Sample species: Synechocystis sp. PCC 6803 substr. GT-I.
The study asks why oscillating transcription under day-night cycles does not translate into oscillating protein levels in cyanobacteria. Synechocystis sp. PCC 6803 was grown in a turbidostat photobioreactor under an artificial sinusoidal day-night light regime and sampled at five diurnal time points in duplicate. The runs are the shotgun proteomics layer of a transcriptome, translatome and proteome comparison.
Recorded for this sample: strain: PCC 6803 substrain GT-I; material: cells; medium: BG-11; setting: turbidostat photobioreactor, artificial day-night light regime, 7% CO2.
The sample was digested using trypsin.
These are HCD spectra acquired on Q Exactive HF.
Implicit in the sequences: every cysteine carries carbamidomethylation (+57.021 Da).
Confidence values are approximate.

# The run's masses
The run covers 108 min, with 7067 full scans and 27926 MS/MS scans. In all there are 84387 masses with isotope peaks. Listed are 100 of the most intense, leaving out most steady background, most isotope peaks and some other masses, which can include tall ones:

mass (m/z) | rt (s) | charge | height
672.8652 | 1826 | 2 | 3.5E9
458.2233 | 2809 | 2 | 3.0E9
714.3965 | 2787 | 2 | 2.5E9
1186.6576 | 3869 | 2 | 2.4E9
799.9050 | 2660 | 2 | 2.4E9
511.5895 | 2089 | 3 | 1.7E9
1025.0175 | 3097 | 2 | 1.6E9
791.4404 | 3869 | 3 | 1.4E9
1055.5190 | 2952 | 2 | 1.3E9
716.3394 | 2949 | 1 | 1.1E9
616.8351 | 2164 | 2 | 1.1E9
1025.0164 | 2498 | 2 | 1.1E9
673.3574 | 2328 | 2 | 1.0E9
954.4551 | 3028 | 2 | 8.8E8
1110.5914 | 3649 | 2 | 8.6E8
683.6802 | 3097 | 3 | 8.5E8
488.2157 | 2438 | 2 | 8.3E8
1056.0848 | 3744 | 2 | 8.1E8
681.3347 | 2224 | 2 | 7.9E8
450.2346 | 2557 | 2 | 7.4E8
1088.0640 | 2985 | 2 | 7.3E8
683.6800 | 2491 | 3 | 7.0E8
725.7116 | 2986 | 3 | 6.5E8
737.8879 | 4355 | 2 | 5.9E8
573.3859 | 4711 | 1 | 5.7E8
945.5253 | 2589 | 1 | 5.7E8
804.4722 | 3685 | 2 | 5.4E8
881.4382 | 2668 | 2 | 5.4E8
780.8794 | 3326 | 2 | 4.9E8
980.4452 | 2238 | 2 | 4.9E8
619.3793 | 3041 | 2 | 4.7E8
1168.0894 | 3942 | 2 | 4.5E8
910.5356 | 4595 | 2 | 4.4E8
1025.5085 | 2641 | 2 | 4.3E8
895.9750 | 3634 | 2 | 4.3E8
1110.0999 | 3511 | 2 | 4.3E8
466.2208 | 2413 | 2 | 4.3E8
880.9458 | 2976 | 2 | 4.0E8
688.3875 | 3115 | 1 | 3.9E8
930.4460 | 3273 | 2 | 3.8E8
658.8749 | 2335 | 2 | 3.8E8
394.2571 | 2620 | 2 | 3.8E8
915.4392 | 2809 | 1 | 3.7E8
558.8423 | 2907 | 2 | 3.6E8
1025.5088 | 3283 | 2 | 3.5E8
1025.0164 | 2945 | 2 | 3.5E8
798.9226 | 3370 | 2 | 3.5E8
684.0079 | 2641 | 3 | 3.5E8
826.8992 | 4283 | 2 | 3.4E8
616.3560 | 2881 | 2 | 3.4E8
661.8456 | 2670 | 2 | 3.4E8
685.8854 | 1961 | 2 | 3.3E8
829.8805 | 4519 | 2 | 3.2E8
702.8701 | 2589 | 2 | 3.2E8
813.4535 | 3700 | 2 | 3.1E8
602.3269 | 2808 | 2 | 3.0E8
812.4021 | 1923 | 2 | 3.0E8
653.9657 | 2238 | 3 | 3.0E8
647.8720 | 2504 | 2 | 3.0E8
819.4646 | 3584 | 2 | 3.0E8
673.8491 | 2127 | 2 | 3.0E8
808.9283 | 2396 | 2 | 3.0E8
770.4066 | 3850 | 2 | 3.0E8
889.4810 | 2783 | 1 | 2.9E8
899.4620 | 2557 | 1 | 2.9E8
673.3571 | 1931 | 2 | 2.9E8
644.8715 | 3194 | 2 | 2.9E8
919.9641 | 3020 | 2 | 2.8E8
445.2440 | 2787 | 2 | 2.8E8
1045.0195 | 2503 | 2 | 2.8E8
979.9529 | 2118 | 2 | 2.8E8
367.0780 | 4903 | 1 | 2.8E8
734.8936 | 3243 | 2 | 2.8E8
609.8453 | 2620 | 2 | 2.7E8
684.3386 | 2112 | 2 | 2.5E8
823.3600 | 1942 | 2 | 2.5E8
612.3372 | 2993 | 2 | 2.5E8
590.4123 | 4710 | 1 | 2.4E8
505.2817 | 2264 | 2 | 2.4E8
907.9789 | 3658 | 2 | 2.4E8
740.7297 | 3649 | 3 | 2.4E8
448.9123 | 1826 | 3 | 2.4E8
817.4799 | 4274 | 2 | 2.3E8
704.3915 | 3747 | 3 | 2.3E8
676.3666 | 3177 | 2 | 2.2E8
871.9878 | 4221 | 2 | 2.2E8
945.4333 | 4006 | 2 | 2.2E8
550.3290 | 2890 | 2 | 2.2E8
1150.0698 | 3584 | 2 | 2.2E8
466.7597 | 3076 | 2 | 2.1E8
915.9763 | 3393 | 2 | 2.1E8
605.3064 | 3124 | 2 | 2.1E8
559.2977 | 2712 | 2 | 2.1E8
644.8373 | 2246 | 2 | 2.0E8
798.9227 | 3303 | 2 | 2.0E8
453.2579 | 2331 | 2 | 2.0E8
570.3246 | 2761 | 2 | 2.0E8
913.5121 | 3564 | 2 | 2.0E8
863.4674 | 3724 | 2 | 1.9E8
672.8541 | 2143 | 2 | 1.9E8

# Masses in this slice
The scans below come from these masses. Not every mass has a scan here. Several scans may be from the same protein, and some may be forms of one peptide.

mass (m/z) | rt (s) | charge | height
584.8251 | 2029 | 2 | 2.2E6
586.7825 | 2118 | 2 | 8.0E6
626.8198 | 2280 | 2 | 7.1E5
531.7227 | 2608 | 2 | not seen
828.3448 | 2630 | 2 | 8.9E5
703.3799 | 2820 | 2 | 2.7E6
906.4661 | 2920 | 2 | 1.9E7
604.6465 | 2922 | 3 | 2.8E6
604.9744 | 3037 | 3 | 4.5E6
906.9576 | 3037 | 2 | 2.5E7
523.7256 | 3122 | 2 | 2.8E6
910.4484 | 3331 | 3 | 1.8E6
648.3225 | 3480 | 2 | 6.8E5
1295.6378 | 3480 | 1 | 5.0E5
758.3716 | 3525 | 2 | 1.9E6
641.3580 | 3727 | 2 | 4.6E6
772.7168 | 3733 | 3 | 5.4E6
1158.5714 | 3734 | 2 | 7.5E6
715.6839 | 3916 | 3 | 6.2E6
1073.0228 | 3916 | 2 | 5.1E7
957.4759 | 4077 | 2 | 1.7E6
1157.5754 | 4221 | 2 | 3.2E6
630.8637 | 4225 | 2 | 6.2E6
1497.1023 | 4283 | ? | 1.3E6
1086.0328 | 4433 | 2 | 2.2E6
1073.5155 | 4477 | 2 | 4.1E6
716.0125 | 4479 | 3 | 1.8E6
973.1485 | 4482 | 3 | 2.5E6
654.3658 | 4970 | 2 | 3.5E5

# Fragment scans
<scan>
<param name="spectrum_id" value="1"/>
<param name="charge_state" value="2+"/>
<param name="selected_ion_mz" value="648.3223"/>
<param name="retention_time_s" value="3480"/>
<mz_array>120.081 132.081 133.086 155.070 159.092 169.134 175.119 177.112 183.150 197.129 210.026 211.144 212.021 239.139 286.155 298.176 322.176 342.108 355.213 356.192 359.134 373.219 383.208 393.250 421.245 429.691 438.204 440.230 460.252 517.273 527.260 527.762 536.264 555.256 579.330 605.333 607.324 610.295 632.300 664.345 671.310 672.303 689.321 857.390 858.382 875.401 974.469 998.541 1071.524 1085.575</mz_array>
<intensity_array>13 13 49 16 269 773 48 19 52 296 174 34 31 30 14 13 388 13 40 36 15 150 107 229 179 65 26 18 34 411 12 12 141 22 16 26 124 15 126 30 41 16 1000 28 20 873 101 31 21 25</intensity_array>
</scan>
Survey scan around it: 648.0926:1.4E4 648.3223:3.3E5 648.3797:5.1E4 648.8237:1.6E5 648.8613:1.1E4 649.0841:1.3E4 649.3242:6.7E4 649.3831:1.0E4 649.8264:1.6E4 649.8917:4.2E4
Identified fragments: 175.119 -> y1 | 373.219 -> y3 | 460.252 -> y4 | 517.273 -> y5 | 632.300 -> y6 | 689.321 -> y7 | 875.401 -> y8 | 438.204 -> y8^2+ | 974.469 -> y9 | 1071.524 -> y10 | 536.264 -> y10^2+ | 322.176 -> b3 | 421.245 -> b4 | 607.324 -> b5 | 664.345 -> b6 | 355.213 -> y3-18 | 356.192 -> y3-17 | 671.310 -> y7-18 | 857.390 -> y8-18 | 858.382 -> y8-17 | 429.691 -> y8-17^2+ | 527.260 -> y10-18^2+ | 197.129 -> a2 | 393.250 -> a4 | 579.330 -> a5 | 183.150 -> LP-28 internal | 211.144 -> LP internal | 286.155 -> VW internal | 359.134 -> WGD internal | 383.208 -> PVW internal | 440.230 -> PVWG internal | 555.256 -> PVWGD internal | 159.092 -> Imm-W | 527.762 -> y10-18^2+ M+1
Likeliest peptide: [Gln->pyro-Glu]-QLPVWGDGSPTR, probability 99%

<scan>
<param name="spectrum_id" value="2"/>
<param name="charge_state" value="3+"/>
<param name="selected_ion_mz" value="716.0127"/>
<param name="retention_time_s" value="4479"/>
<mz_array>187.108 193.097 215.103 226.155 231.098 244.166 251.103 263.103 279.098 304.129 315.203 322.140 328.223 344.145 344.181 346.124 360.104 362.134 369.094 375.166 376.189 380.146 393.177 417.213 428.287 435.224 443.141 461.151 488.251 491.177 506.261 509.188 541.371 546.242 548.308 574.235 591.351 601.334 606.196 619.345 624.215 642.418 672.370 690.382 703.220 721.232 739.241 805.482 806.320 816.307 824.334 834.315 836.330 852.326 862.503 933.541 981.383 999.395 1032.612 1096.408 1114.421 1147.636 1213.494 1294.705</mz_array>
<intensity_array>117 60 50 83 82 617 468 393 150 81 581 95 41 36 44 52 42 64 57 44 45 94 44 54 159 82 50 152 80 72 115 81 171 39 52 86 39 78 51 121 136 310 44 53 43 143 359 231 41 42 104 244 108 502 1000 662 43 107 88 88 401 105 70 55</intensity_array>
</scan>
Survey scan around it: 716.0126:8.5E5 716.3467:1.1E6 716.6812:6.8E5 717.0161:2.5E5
Identified fragments: 244.166 -> y2 | 315.203 -> y3 | 428.287 -> y4 | 541.371 -> y5 | 642.418 -> y6 | 805.482 -> y7 | 862.503 -> y8 | 933.541 -> y9 | 1032.612 -> y10 | 1147.636 -> y11 | 1294.705 -> y12 | 279.098 -> b2 | 380.146 -> b3 | 509.188 -> b4 | 624.215 -> b5 | 739.241 -> b6 | 852.326 -> b7 | 999.395 -> b8 | 1114.421 -> b9 | 1213.494 -> b10 | 226.155 -> y2-18 | 362.134 -> b3-18 | 491.177 -> b4-18 | 721.232 -> b6-18 | 834.315 -> b7-18 | 981.383 -> b8-18 | 1096.408 -> b9-18 | 251.103 -> a2 | 824.334 -> a7 | 187.108 -> DV-28 internal | 215.103 -> DV internal | 231.098 -> TE internal | 263.103 -> FD internal | 304.129 -> GYT-18 internal | 322.140 -> GYT internal | 328.223 -> TLI internal | 344.145 -> DDI internal | 346.124 -> TED internal | 360.104 -> EDD internal | 376.189 -> DIF internal | 393.177 -> AGYT internal | 435.224 -> GYTL internal | 461.151 -> TEDD internal
Likeliest peptide: N[Deamidated]YTEDDIFDVAGYTLIAPK, probability 99%

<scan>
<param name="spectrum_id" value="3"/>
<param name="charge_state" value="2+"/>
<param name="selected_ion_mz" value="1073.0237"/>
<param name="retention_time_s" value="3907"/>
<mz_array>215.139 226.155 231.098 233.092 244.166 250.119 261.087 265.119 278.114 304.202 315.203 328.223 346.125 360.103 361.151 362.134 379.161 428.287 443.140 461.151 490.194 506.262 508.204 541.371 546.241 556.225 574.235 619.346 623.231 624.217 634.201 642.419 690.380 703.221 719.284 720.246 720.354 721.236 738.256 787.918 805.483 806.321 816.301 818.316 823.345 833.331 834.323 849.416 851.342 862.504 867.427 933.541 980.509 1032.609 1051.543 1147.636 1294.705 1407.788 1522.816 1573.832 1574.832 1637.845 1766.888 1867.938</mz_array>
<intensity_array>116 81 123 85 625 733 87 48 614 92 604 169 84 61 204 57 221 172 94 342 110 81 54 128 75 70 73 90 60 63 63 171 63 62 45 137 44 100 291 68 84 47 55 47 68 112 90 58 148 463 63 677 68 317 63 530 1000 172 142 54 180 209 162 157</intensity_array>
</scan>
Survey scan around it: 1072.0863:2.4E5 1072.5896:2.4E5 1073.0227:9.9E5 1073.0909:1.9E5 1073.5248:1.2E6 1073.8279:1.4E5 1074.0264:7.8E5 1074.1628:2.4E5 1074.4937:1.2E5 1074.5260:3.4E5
Against scan 2, this peptide measures about 0.98 Da lighter. Recurring here: scan 2's y5, y6, y7, y8, y9, y10, y11 and y12. Moved by the same mass: scan 2's b2 to 278.114, b3 to 379.161, b4 to 508.204, b5 to 623.231, b6 to 738.256.
Identified fragments: 244.166 -> y2 | 315.203 -> y3 | 428.287 -> y4 | 541.371 -> y5 | 642.419 -> y6 | 805.483 -> y7 | 862.504 -> y8 | 933.541 -> y9 | 1032.609 -> y10 | 1147.636 -> y11 | 1294.705 -> y12 | 1407.788 -> y13 | 1522.816 -> y14 | 1637.845 -> y15 | 1766.888 -> y16 | 1867.938 -> y17 | 278.114 -> b2 | 379.161 -> b3 | 508.204 -> b4 | 623.231 -> b5 | 738.256 -> b6 | 851.342 -> b7 | 226.155 -> y2-18 | 261.087 -> b2-17 | 361.151 -> b3-18 | 362.134 -> b3-17 | 490.194 -> b4-18 | 720.246 -> b6-18 | 721.236 -> b6-17 | 833.331 -> b7-18 | 834.323 -> b7-17 | 250.119 -> a2 | 823.345 -> a7 | 215.139 -> TL internal | 231.098 -> TE internal | 265.119 -> YT internal | 328.223 -> TLI internal | 346.125 -> TED internal | 360.103 -> EDD internal | 461.151 -> TEDD internal
Likeliest peptide: NYTEDDIFDVAGYTLIAPK, probability 99%

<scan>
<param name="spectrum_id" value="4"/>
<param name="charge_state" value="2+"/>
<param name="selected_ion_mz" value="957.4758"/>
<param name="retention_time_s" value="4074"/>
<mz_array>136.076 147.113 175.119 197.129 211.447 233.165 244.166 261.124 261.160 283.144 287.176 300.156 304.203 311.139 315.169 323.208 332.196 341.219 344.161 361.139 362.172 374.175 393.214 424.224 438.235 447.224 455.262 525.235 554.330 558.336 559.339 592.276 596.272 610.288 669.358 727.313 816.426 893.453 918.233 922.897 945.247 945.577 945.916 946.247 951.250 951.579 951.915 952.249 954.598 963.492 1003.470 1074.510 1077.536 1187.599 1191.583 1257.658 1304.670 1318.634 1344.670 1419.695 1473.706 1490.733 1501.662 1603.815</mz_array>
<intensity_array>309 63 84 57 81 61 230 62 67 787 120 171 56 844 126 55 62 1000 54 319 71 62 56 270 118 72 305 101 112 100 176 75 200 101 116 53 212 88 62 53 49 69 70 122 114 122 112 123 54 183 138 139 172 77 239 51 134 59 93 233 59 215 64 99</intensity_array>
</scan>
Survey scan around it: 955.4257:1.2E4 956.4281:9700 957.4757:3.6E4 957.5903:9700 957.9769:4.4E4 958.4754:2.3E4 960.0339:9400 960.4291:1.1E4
Identified fragments: 147.113 -> y1 | 244.166 -> y2 | 341.219 -> y3 | 455.262 -> y4 | 554.330 -> y5 | 669.358 -> y6 | 816.426 -> y7 | 963.492 -> y8 | 1077.536 -> y9 | 1191.583 -> y10 | 1304.670 -> y11 | 1419.695 -> y12 | 1490.733 -> y13 | 1603.815 -> y14 | 311.139 -> b2 | 424.224 -> b3 | 610.288 -> b5 | 323.208 -> y3-18 | 438.235 -> y4-17 | 1473.706 -> y13-17 | 592.276 -> b5-18 | 283.144 -> a2 | 233.165 -> FL-28 internal | 261.160 -> FL internal | 300.156 -> LAD internal | 332.196 -> FLA internal | 362.172 -> FDV internal | 447.224 -> FLAD internal | 136.076 -> Imm-Y
Likeliest peptide: YFLADLNNFFDVNPPK, probability 99%

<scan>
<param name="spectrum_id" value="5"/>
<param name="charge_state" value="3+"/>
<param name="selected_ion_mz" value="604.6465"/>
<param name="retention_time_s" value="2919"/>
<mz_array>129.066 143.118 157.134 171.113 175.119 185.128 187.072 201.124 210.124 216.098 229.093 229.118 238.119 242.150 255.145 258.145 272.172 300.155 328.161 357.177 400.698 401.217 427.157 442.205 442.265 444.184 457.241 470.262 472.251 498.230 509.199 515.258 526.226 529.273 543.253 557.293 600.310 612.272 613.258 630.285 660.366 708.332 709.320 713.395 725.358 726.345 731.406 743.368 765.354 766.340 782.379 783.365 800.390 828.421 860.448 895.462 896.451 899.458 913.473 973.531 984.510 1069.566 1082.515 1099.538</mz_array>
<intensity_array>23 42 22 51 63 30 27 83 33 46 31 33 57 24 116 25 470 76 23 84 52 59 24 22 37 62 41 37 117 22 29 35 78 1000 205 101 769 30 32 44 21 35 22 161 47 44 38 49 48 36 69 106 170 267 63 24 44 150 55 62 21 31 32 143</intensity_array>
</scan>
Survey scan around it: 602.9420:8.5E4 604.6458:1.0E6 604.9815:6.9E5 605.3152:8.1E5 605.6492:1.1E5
Identified fragments: 175.119 -> y1 | 272.172 -> y2 | 401.217 -> y3 | 472.251 -> y4 | 529.273 -> y5 | 600.310 -> y6 | 713.395 -> y7 | 828.421 -> y8 | 899.458 -> y9 | 1069.566 -> y11 | 216.098 -> b2 | 444.184 -> b4 | 543.253 -> b5 | 630.285 -> b6 | 743.368 -> b7 | 800.390 -> b8 | 913.473 -> b9 | 984.510 -> b10 | 1099.538 -> b11 | 255.145 -> y2-17 | 427.157 -> b4-17 | 526.226 -> b5-17 | 612.272 -> b6-18 | 613.258 -> b6-17 | 725.358 -> b7-18 | 726.345 -> b7-17 | 782.379 -> b8-18 | 783.365 -> b8-17 | 895.462 -> b9-18 | 896.451 -> b9-17 | 1082.515 -> b11-17 | 515.258 -> a5 | 129.066 -> AG internal | 143.118 -> LG-28 internal | 157.134 -> LA-28 internal | 171.113 -> LG internal | 185.128 -> LA internal | 187.072 -> AD internal | 201.124 -> SL internal | 229.093 -> NN internal | 229.118 -> DL internal | 242.150 -> GLA internal | 258.145 -> SLG internal | 300.155 -> LAD internal | 328.161 -> NNV internal | 357.177 -> GLAD internal | 442.205 -> NNNV internal
Likeliest peptide: TNNNVSLGLADLAGAEPR, probability 99%

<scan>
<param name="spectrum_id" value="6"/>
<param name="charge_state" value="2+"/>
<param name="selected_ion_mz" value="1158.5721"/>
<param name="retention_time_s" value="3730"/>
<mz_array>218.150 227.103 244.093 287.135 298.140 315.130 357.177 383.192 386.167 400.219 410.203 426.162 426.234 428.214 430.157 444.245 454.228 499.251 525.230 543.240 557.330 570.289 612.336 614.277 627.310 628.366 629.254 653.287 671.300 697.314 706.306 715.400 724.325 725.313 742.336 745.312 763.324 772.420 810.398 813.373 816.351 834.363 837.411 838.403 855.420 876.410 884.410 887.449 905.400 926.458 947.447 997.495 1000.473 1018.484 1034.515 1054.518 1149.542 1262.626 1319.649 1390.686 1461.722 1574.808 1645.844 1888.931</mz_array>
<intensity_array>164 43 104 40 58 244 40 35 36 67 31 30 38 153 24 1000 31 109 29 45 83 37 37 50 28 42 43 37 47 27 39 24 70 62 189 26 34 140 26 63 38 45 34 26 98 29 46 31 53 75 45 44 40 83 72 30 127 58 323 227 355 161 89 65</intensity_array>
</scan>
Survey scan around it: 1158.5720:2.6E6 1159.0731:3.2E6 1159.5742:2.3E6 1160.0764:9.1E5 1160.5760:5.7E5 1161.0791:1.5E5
Identified fragments: 218.150 -> y2 | 444.245 -> y4 | 557.330 -> y5 | 628.366 -> y6 | 715.400 -> y7 | 772.420 -> y8 | 887.449 -> y9 | 1034.515 -> y10 | 1149.542 -> y11 | 1262.626 -> y12 | 1319.649 -> y13 | 1390.686 -> y14 | 1461.722 -> y15 | 1574.808 -> y16 | 1645.844 -> y17 | 1888.931 -> y19 | 244.093 -> b3 | 315.130 -> b4 | 428.214 -> b5 | 543.240 -> b6 | 671.300 -> b7 | 742.336 -> b8 | 855.420 -> b9 | 926.458 -> b10 | 997.495 -> b11 | 1054.518 -> b12 | 426.234 -> y4-18 | 410.203 -> b5-18 | 525.230 -> b6-18 | 653.287 -> b7-18 | 724.325 -> b8-18 | 725.313 -> b8-17 | 837.411 -> b9-18 | 287.135 -> a4 | 400.219 -> a5 | 227.103 -> PE internal | 298.140 -> PEA internal | 357.177 -> IDQ internal
Likeliest peptide: GADAIDQAIAAGIDFDGSAIPEAK, probability 99%

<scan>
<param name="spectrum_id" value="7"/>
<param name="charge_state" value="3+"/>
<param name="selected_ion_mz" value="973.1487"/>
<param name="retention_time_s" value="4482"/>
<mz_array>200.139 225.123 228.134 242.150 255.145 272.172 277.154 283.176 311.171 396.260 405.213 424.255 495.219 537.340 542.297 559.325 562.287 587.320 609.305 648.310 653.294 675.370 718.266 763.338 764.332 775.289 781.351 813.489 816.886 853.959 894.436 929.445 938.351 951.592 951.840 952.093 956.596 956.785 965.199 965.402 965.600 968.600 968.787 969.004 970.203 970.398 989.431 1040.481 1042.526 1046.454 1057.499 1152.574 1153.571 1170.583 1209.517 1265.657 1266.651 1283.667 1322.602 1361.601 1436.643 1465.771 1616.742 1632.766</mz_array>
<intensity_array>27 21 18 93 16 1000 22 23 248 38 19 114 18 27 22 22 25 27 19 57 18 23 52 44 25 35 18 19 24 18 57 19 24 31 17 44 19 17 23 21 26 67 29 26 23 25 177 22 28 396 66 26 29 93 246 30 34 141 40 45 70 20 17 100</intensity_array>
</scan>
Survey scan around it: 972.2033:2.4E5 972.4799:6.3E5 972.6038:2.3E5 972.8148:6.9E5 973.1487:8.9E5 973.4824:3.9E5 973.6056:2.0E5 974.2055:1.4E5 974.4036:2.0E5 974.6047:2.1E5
Identified fragments: 272.172 -> y2 | 648.310 -> y5 | 763.338 -> y6 | 989.431 -> y8 | 495.219 -> y8^2+ | 1046.454 -> y9 | 1209.517 -> y10 | 1322.602 -> y11 | 1436.643 -> y12 | 1632.766 -> y14 | 816.886 -> y14^2+ | 242.150 -> b2 | 405.213 -> b3 | 609.305 -> b5 | 781.351 -> b7 | 894.436 -> b8 | 1057.499 -> b9 | 1170.583 -> b10 | 1283.667 -> b11 | 255.145 -> y2-17 | 653.294 -> y11-17^2+ | 225.123 -> b2-17 | 764.332 -> b7-17 | 1040.481 -> b9-17 | 1152.574 -> b10-18 | 1265.657 -> b11-18 | 1266.651 -> b11-17 | 200.139 -> NL-28 internal | 228.134 -> NL internal | 277.154 -> IY internal | 311.171 -> PVN internal | 424.255 -> LPVN internal | 587.320 -> PVNLY internal | 718.266 -> PEDNFD internal | 1153.571 -> b10-18 M+1
Likeliest peptide: LQYGFN[Deamidated]GIYLLPVNLYGPEDNFDPR with an M+2 precursor, probability 90%

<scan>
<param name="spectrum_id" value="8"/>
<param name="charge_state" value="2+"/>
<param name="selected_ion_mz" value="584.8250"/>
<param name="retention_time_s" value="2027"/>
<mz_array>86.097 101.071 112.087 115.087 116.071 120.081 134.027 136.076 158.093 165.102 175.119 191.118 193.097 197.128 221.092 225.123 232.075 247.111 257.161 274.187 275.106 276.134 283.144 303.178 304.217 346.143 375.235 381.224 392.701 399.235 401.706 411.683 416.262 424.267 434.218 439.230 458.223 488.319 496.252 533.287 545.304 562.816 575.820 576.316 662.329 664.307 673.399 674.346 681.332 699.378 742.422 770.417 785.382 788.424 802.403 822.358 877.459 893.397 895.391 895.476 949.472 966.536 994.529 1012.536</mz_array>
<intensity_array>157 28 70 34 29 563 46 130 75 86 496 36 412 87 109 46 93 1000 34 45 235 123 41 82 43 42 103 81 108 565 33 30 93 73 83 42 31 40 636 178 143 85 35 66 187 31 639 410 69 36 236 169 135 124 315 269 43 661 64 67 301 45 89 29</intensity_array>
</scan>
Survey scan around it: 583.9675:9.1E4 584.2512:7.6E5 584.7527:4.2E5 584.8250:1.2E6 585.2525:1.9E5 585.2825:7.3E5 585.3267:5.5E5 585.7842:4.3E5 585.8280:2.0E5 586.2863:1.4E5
Identified fragments: none made
Likeliest peptide: unknown
Part of the spectrum fits: GYFQEEIQR [z=2] - 175.119 -> y1 | 221.092 -> b2 | 303.178 -> y2 | 416.262 -> y3 | 545.304 -> y4 | 674.346 -> y5 | 802.403 -> y6 | 949.472 -> y7

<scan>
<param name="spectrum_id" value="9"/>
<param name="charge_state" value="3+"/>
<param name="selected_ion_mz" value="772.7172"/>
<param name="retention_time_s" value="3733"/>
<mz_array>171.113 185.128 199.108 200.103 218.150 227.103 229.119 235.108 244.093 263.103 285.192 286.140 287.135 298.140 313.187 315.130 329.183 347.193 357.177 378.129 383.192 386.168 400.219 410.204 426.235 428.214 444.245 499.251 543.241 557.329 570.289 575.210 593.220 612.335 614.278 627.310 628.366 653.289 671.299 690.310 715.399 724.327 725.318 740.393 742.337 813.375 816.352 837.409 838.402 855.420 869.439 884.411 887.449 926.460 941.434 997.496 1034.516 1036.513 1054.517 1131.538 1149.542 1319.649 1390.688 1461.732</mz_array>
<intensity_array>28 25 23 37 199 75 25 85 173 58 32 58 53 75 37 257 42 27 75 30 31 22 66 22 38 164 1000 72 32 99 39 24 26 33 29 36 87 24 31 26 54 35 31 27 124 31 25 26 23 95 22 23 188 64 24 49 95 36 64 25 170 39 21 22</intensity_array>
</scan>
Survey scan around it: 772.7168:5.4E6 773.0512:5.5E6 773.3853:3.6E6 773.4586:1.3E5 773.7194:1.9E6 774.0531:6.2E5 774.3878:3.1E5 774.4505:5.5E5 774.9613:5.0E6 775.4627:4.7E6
Same neutral mass as scan 6, in a different charge state and at about the same time. The peaks in common include that scan's y6, y7, y9, y10, y11, y13, y14 and y15.
Identified fragments: 218.150 -> y2 | 347.193 -> y3 | 444.245 -> y4 | 557.329 -> y5 | 628.366 -> y6 | 715.399 -> y7 | 887.449 -> y9 | 1034.516 -> y10 | 1149.542 -> y11 | 1319.649 -> y13 | 1390.688 -> y14 | 1461.732 -> y15 | 244.093 -> b3 | 315.130 -> b4 | 428.214 -> b5 | 543.241 -> b6 | 671.299 -> b7 | 742.337 -> b8 | 855.420 -> b9 | 926.460 -> b10 | 997.496 -> b11 | 1054.517 -> b12 | 329.183 -> y3-18 | 426.235 -> y4-18 | 869.439 -> y9-18 | 1131.538 -> y11-18 | 410.204 -> b5-18 | 653.289 -> b7-18 | 724.327 -> b8-18 | 837.409 -> b9-18 | 838.402 -> b9-17 | 1036.513 -> b12-18 | 287.135 -> a4 | 400.219 -> a5 | 171.113 -> GI internal | 185.128 -> AI internal | 199.108 -> PE-28 internal | 200.103 -> QA internal | 227.103 -> PE internal | 229.119 -> ID internal | 235.108 -> DF-28 internal | 263.103 -> DF internal | 286.140 -> GID internal | 298.140 -> PEA internal | 313.187 -> QAI internal | 357.177 -> IDQ internal | 378.129 -> DFD internal
Likeliest peptide: GADAIDQAIAAGIDFDGSAIPEAK, probability 99%

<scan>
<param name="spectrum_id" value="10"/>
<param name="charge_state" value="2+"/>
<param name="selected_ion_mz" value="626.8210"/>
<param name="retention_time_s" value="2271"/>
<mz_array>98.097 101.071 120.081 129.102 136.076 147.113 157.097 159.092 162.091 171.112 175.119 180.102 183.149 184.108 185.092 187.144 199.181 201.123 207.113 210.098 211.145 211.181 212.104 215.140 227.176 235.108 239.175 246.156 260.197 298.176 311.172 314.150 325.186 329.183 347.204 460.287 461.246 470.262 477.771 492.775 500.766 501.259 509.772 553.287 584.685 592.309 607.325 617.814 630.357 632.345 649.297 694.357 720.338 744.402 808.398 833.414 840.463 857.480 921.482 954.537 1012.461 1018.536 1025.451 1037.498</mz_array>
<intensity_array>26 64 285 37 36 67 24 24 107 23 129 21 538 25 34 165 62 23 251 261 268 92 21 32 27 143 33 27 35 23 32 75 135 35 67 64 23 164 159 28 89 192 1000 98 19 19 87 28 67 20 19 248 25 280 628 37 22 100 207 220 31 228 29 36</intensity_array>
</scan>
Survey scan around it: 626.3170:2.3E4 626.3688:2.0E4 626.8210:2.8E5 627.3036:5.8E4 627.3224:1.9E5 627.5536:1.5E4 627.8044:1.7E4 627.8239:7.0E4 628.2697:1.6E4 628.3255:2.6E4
Identified fragments: 175.119 -> y1 | 246.156 -> y2 | 347.204 -> y3 | 460.287 -> y4 | 607.325 -> y5 | 694.357 -> y6 | 808.398 -> y7 | 921.482 -> y8 | 461.246 -> y8^2+ | 1018.536 -> y9 | 509.772 -> y9^2+ | 553.287 -> y10^2+ | 235.108 -> b2 | 630.357 -> y6-64 | 744.402 -> y7-64 | 857.480 -> y8-64 | 954.537 -> y9-64 | 477.771 -> y9-64^2+ | 500.766 -> y9-18^2+ | 501.259 -> y9-17^2+ | 314.150 -> b3-18 | 207.113 -> a2 | 617.814 -> parent-18^2+ | 157.097 -> SP-28 internal | 183.149 -> PL-28 internal | 185.092 -> SP internal | 187.144 -> LT-28 internal | 211.145 -> PL internal | 215.140 -> LT internal | 298.176 -> SPL internal | 325.186 -> PLN internal | 120.081 -> Imm-F
Likeliest peptide: FSPLNSM[Oxidation]LTAR, probability 99%

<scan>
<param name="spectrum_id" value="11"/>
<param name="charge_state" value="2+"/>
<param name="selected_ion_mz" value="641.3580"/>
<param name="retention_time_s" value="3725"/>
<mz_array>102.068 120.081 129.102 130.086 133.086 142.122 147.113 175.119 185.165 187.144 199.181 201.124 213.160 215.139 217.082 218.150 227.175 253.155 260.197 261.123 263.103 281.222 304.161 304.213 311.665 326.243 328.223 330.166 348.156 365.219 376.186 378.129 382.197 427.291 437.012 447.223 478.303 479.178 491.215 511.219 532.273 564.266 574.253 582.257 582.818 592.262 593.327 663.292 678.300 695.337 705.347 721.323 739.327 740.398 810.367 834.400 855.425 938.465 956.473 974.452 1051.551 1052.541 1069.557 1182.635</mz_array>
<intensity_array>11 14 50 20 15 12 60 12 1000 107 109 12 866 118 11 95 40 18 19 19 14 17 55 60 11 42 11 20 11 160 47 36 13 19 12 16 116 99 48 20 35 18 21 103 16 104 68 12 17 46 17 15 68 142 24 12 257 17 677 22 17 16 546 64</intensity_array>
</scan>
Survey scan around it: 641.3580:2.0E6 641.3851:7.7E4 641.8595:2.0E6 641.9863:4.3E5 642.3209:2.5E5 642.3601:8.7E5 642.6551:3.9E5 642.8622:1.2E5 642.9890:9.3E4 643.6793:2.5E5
Identified fragments: 147.113 -> y1 | 218.150 -> y2 | 365.219 -> y3 | 478.303 -> y4 | 593.327 -> y5 | 740.398 -> y6 | 855.425 -> y7 | 956.473 -> y8 | 1069.557 -> y9 | 1182.635 -> y10 | 213.160 -> b2 | 326.243 -> b3 | 427.291 -> b4 | 129.102 -> y1-18 | 130.086 -> y1-17 | 201.124 -> y2-17 | 938.465 -> y8-18 | 1051.551 -> y9-18 | 582.818 -> y10-18^2+ | 185.165 -> a2 | 187.144 -> IT-28 internal | 199.181 -> LI-28 internal | 215.139 -> IT internal | 217.082 -> TD internal | 227.175 -> LI internal | 263.103 -> DF internal | 328.223 -> LIT internal | 330.166 -> ITD internal | 376.186 -> FDL internal | 378.129 -> DFD internal | 447.223 -> DLFA internal | 479.178 -> TDFD internal | 491.215 -> DFDL internal | 120.081 -> Imm-F
Likeliest peptide: VLITDFDLFAK, probability 99%

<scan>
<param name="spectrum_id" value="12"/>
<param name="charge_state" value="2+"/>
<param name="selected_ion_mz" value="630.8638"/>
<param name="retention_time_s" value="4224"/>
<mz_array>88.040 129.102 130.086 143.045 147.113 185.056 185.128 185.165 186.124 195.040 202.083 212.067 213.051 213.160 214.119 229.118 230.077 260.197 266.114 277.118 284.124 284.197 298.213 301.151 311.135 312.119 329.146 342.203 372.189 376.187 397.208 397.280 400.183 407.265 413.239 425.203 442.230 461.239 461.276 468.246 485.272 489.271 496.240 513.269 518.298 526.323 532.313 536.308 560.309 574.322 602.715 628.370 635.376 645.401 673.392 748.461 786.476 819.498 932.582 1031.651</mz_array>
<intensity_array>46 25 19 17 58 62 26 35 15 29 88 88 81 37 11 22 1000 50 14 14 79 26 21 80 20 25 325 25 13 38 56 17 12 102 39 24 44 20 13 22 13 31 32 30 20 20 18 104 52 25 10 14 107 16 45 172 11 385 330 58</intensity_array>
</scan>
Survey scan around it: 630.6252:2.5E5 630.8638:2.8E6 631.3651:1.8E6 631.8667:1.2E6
Identified fragments: 147.113 -> y1 | 260.197 -> y2 | 407.265 -> y3 | 536.308 -> y4 | 635.376 -> y5 | 748.461 -> y6 | 819.498 -> y7 | 932.582 -> y8 | 1031.651 -> y9 | 230.077 -> b2 | 329.146 -> b3 | 442.230 -> b4 | 513.269 -> b5 | 129.102 -> y1-18 | 130.086 -> y1-17 | 518.298 -> y4-18 | 212.067 -> b2-18 | 213.051 -> b2-17 | 311.135 -> b3-18 | 312.119 -> b3-17 | 425.203 -> b4-17 | 496.240 -> b5-17 | 88.040 -> a1 | 202.083 -> a2 | 301.151 -> a3 | 485.272 -> a5 | 185.128 -> LA internal | 185.165 -> VL-28 internal | 186.124 -> NV-28 internal | 213.160 -> VL internal | 214.119 -> NV internal | 229.118 -> VE internal | 277.118 -> EF internal | 284.197 -> VLA internal | 298.213 -> LAL internal | 342.203 -> LVE internal | 376.187 -> VEF internal | 397.280 -> VLAL internal | 413.239 -> ALVE internal | 489.271 -> LVEF internal
Likeliest peptide: DNVLALVEFLK, probability 99%

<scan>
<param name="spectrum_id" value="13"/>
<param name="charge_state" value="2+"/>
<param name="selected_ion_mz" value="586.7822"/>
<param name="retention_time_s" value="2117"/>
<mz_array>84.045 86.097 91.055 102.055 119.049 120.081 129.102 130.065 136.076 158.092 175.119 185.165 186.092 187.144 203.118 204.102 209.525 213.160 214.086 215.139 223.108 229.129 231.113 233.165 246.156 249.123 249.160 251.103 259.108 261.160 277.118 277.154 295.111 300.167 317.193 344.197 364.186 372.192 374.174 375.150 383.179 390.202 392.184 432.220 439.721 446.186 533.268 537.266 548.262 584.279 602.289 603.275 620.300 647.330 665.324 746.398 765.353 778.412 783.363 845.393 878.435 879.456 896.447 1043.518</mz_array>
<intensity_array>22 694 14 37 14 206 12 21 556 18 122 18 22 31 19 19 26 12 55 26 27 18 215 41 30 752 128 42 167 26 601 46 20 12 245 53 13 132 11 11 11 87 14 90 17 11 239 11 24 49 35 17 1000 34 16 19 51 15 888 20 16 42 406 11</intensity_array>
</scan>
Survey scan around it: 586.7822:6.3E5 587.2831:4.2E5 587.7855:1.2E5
Identified fragments: 175.119 -> y1 | 246.156 -> y2 | 317.193 -> y3 | 432.220 -> y4 | 533.268 -> y5 | 620.300 -> y6 | 783.363 -> y7 | 392.184 -> y7^2+ | 896.447 -> y8 | 1043.518 -> y9 | 277.118 -> b2 | 390.202 -> b3 | 158.092 -> y1-17 | 229.129 -> y2-17 | 300.167 -> y3-17 | 602.289 -> y6-18 | 603.275 -> y6-17 | 765.353 -> y7-18 | 383.179 -> y7-18^2+ | 878.435 -> y8-18 | 439.721 -> y8-18^2+ | 259.108 -> b2-18 | 372.192 -> b3-18 | 102.055 -> a1 | 249.123 -> a2 | 223.108 -> YS-28 internal | 233.165 -> FL-28 internal | 249.160 -> LY-28 internal | 251.103 -> YS internal | 261.160 -> FL internal | 277.154 -> LY internal | 364.186 -> LYS internal | 375.150 -> STDA internal | 84.045 -> Imm-E-18 | 86.097 -> Imm-L/I | 120.081 -> Imm-F | 136.076 -> Imm-Y
Likeliest peptide: EFLYSTDAAR, probability 99%

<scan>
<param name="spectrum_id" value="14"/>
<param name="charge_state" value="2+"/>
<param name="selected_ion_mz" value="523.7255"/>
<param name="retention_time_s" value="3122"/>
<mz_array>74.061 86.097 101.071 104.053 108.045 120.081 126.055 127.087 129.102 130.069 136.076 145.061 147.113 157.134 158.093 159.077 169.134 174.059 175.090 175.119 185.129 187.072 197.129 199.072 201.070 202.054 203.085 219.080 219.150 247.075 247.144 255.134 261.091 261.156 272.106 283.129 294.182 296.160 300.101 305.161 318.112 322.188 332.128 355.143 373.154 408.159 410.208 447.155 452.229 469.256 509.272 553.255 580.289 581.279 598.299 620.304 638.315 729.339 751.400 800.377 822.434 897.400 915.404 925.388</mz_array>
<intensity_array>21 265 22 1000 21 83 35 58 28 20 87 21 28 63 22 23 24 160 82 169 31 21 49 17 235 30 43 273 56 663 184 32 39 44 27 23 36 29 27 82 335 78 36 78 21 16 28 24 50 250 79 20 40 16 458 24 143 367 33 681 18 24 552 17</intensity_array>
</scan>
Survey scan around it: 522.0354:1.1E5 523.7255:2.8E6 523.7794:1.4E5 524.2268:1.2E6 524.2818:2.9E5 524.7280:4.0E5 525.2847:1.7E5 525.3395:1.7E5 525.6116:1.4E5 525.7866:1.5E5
Identified fragments: 175.119 -> y1 | 322.188 -> y2 | 469.256 -> y3 | 598.299 -> y4 | 729.339 -> y5 | 800.377 -> y6 | 915.404 -> y7 | 247.075 -> b2 | 318.112 -> b3 | 158.093 -> y1-17 | 305.161 -> y2-17 | 452.229 -> y3-17 | 580.289 -> y4-18 | 897.400 -> y7-18 | 300.101 -> b3-18 | 219.080 -> a2 | 159.077 -> DA-28 internal | 175.090 -> AM-28 internal | 187.072 -> DA internal | 203.085 -> AM internal | 261.091 -> ME internal | 332.128 -> AME internal | 408.159 -> MEF internal | 447.155 -> DAME internal | 104.053 -> Imm-M | 120.081 -> Imm-F
Likeliest peptide: MDAMEFFR, probability 99%

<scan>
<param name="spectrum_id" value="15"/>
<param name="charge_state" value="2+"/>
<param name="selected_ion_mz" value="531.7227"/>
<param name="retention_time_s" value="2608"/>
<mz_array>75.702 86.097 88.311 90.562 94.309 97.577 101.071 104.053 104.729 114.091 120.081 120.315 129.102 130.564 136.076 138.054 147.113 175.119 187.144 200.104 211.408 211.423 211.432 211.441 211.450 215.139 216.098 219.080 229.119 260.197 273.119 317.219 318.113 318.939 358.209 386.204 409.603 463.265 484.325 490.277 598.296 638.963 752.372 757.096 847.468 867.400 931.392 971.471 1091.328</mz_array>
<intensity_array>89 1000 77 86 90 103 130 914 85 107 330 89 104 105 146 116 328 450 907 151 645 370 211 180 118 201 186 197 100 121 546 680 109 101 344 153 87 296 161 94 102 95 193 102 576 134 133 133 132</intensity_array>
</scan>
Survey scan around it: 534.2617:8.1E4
Relative to scan 14, this peptide measures about 15.99 Da heavier. The peaks in common include that scan's b3, y1 and y4. Moved by the same mass: scan 14's y7 to 931.392.
Identified fragments: 175.119 -> y1 | 598.296 -> y4 | 931.392 -> y7 | 318.113 -> b3 | 752.372 -> y6-64 | 867.400 -> y7-64 | 219.080 -> a2 | 104.053 -> Imm-M | 120.081 -> Imm-F
Likeliest peptide: MDAM[Oxidation]EFFR, probability 98%

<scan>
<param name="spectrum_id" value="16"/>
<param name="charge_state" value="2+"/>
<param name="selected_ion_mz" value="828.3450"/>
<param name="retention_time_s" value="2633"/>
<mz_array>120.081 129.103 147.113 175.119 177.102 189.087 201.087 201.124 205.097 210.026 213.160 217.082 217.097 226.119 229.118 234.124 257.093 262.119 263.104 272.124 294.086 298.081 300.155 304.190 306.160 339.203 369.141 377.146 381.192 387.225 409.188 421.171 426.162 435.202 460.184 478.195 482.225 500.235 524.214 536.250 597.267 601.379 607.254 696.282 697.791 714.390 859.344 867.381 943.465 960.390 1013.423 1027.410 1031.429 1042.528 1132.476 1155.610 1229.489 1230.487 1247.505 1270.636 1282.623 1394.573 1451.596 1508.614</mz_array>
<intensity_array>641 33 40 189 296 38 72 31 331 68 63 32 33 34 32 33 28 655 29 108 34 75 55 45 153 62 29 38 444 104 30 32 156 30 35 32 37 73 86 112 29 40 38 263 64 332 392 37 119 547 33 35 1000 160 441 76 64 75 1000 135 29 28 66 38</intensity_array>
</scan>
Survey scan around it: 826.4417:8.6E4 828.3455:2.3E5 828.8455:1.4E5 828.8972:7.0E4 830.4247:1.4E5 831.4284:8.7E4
Identified fragments: 175.119 -> y1 | 306.160 -> y2 | 435.202 -> y3 | 536.250 -> y4 | 696.282 -> y5 | 859.344 -> y6 | 960.390 -> y7 | 1031.429 -> y8 | 1132.476 -> y9 | 1247.505 -> y10 | 1394.573 -> y11 | 697.791 -> y11^2+ | 1451.596 -> y12 | 1508.614 -> y13 | 205.097 -> b2 | 262.119 -> b3 | 409.188 -> b4 | 524.214 -> b5 | 1013.423 -> y8-18 | 1229.489 -> y10-18 | 1230.487 -> y10-17 | 607.254 -> b6-18 | 177.102 -> a2 | 234.124 -> a3 | 381.192 -> a4 | 189.087 -> N[Deamidated]T-28 internal | 217.082 -> N[Deamidated]T internal | 263.104 -> FN[Deamidated] internal | 377.146 -> GGFN[Deamidated] internal | 421.171 -> GFN[Deamidated]T internal | 120.081 -> Imm-F
Likeliest peptide: FGGFN[Deamidated]TATYCTEMR, probability 99%

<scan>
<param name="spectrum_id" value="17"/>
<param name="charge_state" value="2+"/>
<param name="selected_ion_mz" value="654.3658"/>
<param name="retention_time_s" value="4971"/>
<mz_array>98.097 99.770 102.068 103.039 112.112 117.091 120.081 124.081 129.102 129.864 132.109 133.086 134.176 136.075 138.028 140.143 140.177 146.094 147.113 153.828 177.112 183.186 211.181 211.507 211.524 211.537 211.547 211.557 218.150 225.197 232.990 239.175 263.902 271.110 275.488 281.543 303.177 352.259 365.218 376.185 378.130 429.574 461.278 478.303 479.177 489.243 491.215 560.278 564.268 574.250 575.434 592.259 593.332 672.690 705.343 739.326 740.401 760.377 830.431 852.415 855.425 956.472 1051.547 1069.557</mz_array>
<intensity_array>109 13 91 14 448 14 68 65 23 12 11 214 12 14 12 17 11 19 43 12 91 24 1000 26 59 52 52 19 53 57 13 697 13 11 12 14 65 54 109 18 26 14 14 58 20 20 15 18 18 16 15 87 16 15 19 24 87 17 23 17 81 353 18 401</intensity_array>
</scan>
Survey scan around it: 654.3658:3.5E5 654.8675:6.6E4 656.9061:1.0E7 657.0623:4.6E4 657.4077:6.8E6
Compared with scan 11, this peptide measures about 26.02 Da heavier. Shared peaks include that scan's y2, y3, y4, y5, y6, y7, y8 and y9. Moved by the same mass: that scan's b2 to 239.175, b3 to 352.259.
Identified fragments: 147.113 -> y1 | 218.150 -> y2 | 365.218 -> y3 | 478.303 -> y4 | 593.332 -> y5 | 740.401 -> y6 | 855.425 -> y7 | 956.472 -> y8 | 1069.557 -> y9 | 239.175 -> b2 | 352.259 -> b3 | 830.431 -> b7 | 129.102 -> y1-18 | 461.278 -> y4-17 | 1051.547 -> y9-18 | 98.097 -> a1 | 211.181 -> a2 | 376.185 -> FDL internal | 378.130 -> DFD internal | 479.177 -> TDFD internal | 491.215 -> DFDL internal | 120.081 -> Imm-F
Likeliest peptide: [Delta:H(2)C(2)]-VLITDFDLFAK, probability 80%

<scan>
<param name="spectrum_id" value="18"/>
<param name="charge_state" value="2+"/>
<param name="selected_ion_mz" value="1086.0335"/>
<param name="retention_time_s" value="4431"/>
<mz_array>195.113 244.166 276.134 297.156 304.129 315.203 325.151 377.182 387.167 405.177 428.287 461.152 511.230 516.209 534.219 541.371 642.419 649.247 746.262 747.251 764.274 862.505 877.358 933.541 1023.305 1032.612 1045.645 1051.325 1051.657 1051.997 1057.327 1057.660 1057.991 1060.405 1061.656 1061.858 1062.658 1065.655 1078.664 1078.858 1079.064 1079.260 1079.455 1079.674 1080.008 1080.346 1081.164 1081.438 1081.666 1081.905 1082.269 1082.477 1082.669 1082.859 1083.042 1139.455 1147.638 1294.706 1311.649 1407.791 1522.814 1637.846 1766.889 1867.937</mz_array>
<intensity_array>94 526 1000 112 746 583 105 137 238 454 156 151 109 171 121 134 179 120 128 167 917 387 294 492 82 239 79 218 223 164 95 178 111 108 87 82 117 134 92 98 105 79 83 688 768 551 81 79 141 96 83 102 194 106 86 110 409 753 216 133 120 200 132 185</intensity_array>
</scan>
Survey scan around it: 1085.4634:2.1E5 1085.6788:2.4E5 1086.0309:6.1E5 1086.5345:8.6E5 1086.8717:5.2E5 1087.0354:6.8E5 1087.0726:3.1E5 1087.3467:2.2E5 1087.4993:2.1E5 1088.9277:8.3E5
Relative to scan 3, the neutral mass is about 26.02 Da heavier. Shared peaks include scan 3's y10, y11, y12, y13, y14, y15, y16 and y17. Moved by the same mass: that scan's b2 to 304.129, b3 to 405.177, b4 to 534.219, b5 to 649.247, b6 to 764.274.
Identified fragments: 244.166 -> y2 | 315.203 -> y3 | 428.287 -> y4 | 541.371 -> y5 | 642.419 -> y6 | 862.505 -> y8 | 933.541 -> y9 | 1032.612 -> y10 | 1147.638 -> y11 | 1294.706 -> y12 | 1407.791 -> y13 | 1522.814 -> y14 | 1637.846 -> y15 | 1766.889 -> y16 | 1867.937 -> y17 | 304.129 -> b2 | 405.177 -> b3 | 534.219 -> b4 | 649.247 -> b5 | 764.274 -> b6 | 877.358 -> b7 | 1139.455 -> b9 | 387.167 -> b3-18 | 516.209 -> b4-18 | 746.262 -> b6-18 | 747.251 -> b6-17 | 276.134 -> a2 | 377.182 -> a3 | 461.152 -> TEDD internal
Likeliest peptide: [Delta:H(2)C(2)]-NYTEDDIFDVAGYTLIAPK, probability 80%

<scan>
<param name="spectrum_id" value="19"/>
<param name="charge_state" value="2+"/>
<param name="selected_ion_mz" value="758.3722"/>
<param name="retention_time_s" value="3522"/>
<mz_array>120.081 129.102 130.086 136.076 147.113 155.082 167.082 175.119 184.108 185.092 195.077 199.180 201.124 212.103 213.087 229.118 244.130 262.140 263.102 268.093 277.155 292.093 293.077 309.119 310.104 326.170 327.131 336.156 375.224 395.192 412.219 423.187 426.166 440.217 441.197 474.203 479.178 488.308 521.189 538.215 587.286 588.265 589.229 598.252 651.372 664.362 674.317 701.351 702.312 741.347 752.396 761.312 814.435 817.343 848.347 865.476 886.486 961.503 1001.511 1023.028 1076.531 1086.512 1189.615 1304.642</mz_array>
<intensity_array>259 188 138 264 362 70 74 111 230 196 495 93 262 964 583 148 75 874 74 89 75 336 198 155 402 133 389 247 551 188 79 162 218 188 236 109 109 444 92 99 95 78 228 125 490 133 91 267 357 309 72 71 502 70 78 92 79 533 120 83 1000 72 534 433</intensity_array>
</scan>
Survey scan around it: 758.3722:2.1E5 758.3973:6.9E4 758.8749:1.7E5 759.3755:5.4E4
Identified fragments: 147.113 -> y1 | 262.140 -> y2 | 375.224 -> y3 | 488.308 -> y4 | 651.372 -> y5 | 814.435 -> y6 | 961.503 -> y7 | 1076.531 -> y8 | 1189.615 -> y9 | 1304.642 -> y10 | 701.351 -> y11^2+ | 212.103 -> b2 | 327.131 -> b3 | 440.217 -> b4 | 702.312 -> b6 | 129.102 -> y1-18 | 130.086 -> y1-17 | 244.130 -> y2-18 | 195.077 -> b2-17 | 309.119 -> b3-18 | 310.104 -> b3-17 | 423.187 -> b4-17 | 538.215 -> b5-17 | 848.347 -> b7-17 | 184.108 -> a2 | 412.219 -> a4 | 674.317 -> a6 | 185.092 -> PD-28 internal | 201.124 -> DI-28 internal | 213.087 -> PD internal | 229.118 -> DI internal | 263.102 -> DF internal | 277.155 -> YL internal | 326.170 -> PDI internal | 426.166 -> DFY internal | 441.197 -> PDID internal | 474.203 -> FYY internal | 587.286 -> FYYL internal | 588.265 -> PDIDF internal | 589.229 -> DFYY internal | 120.081 -> Imm-F | 136.076 -> Imm-Y
Likeliest peptide: NPDIDFYYLIDK, probability 99%

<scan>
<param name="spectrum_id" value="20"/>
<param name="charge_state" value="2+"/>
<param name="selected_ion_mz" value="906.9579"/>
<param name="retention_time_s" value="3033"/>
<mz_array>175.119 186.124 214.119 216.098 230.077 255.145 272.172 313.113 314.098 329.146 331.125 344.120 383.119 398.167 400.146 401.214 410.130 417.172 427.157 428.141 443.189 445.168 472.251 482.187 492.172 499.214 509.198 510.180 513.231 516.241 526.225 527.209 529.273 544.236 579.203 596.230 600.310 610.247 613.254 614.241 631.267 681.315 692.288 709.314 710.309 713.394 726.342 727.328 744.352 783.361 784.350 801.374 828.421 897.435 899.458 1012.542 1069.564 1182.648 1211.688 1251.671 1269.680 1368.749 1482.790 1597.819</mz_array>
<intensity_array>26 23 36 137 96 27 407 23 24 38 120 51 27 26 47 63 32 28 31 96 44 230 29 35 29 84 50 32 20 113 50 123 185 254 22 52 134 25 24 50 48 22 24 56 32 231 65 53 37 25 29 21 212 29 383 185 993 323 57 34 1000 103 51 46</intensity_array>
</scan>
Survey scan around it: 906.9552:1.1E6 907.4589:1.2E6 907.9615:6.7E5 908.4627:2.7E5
Relative to scan 5, the neutral mass is about 0.98 Da heavier. Recurring here: scan 5's y3, y4, y5, y6, y7, y8, y9 and y11. Shifted by that mass: that scan's b4 to 445.168, b5 to 544.236, b6 to 631.267, b7 to 744.352, b8 to 801.374.
Identified fragments: 175.119 -> y1 | 272.172 -> y2 | 401.214 -> y3 | 472.251 -> y4 | 529.273 -> y5 | 600.310 -> y6 | 713.394 -> y7 | 828.421 -> y8 | 899.458 -> y9 | 1012.542 -> y10 | 1069.564 -> y11 | 1182.648 -> y12 | 1269.680 -> y13 | 1368.749 -> y14 | 1482.790 -> y15 | 1597.819 -> y16 | 216.098 -> b2 | 331.125 -> b3 | 445.168 -> b4 | 544.236 -> b5 | 631.267 -> b6 | 744.352 -> b7 | 801.374 -> b8 | 255.145 -> y2-17 | 1251.671 -> y13-18 | 313.113 -> b3-18 | 314.098 -> b3-17 | 427.157 -> b4-18 | 428.141 -> b4-17 | 526.225 -> b5-18 | 527.209 -> b5-17 | 613.254 -> b6-18 | 614.241 -> b6-17 | 726.342 -> b7-18 | 727.328 -> b7-17 | 783.361 -> b8-18 | 784.350 -> b8-17 | 897.435 -> b9-17 | 417.172 -> a4 | 516.241 -> a5 | 186.124 -> NV-28 internal | 214.119 -> NV internal | 230.077 -> NN[Deamidated] internal | 329.146 -> N[Deamidated]NV internal | 344.120 -> NN[Deamidated]N internal | 443.189 -> NN[Deamidated]NV internal
Likeliest peptide: TNN[Deamidated]NVSLGLADLAGAEPR, probability 98%

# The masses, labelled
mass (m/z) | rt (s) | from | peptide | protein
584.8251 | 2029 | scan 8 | unlabelled | -
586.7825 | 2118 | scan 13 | EFLYSTDAAR | fcl
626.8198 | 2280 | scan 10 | FSPLNSM[Oxidation]LTAR | Sll1528 protein (P74358)
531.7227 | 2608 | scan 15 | MDAM[Oxidation]EFFR | cpcS2
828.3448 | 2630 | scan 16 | FGGFN[Deamidated]TATYCTEMR | cpcS2
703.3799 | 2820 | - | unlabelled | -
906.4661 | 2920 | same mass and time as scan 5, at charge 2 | TNNNVSLGLADLAGAEPR | psbV
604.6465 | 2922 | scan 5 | TNNNVSLGLADLAGAEPR | psbV
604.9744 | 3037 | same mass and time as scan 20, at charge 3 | TNN[Deamidated]NVSLGLADLAGAEPR | psbV
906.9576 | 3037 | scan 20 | TNN[Deamidated]NVSLGLADLAGAEPR | psbV
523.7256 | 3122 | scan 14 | MDAMEFFR | cpcS2
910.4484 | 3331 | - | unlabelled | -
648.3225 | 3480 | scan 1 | [Gln->pyro-Glu]-QLPVWGDGSPTR | fcl
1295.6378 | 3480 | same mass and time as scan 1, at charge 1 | [Gln->pyro-Glu]-QLPVWGDGSPTR | fcl
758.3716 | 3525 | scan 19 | NPDIDFYYLIDK | Sll1528 protein (P74358)
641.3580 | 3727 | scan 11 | VLITDFDLFAK | Sll1528 protein (P74358)
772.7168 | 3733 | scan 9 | GADAIDQAIAAGIDFDGSAIPEAK | Ssr1528 protein (P74769)
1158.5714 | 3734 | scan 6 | GADAIDQAIAAGIDFDGSAIPEAK | Ssr1528 protein (P74769)
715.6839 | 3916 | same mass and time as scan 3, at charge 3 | NYTEDDIFDVAGYTLIAPK | psbV
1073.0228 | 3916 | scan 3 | NYTEDDIFDVAGYTLIAPK | psbV
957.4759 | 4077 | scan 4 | YFLADLNNFFDVNPPK | Sll1528 protein (P74358)
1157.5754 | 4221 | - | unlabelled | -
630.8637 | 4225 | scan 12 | DNVLALVEFLK | psbV
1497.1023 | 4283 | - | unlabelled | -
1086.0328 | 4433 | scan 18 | [Delta:H(2)C(2)]-NYTEDDIFDVAGYTLIAPK (uncertain) | psbV, if the peptide is right
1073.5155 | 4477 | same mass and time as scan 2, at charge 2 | N[Deamidated]YTEDDIFDVAGYTLIAPK | psbV
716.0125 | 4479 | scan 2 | N[Deamidated]YTEDDIFDVAGYTLIAPK | psbV
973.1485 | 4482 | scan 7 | LQYGFN[Deamidated]GIYLLPVNLYGPEDNFDPR with an M+2 precursor | fcl
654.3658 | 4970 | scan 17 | [Delta:H(2)C(2)]-VLITDFDLFAK (uncertain) | Sll1528 protein (P74358), if the peptide is right

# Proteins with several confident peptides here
- Scans 1, 7 and 13: 3 peptides of GDP-L-fucose synthase (fcl, P72585). These scans cover residues 155-179 and 201-222 of its 312 residues.
- Scans 2, 3, 5, 12 and 20: 3 peptides of Photosystem II extrinsic protein V (psbV, Q55013). These scans cover residues 73-90, 92-102 and 131-149 of its 160 residues. Scan 18 may belong here too.
- Scans 4, 10, 11 and 19: 4 peptides of Sll1528 protein (sll1528, P74358). These scans cover residues 3-13, 28-39, 59-74 and 938-948 of its 996 residues. Scan 17 may belong here too.
- Scans 14, 15 and 16: 2 peptides of Chromophore lyase CpcS/CpeS 2 (cpcS2, P73092). These scans cover residues 1-8 and 158-171 of its 192 residues.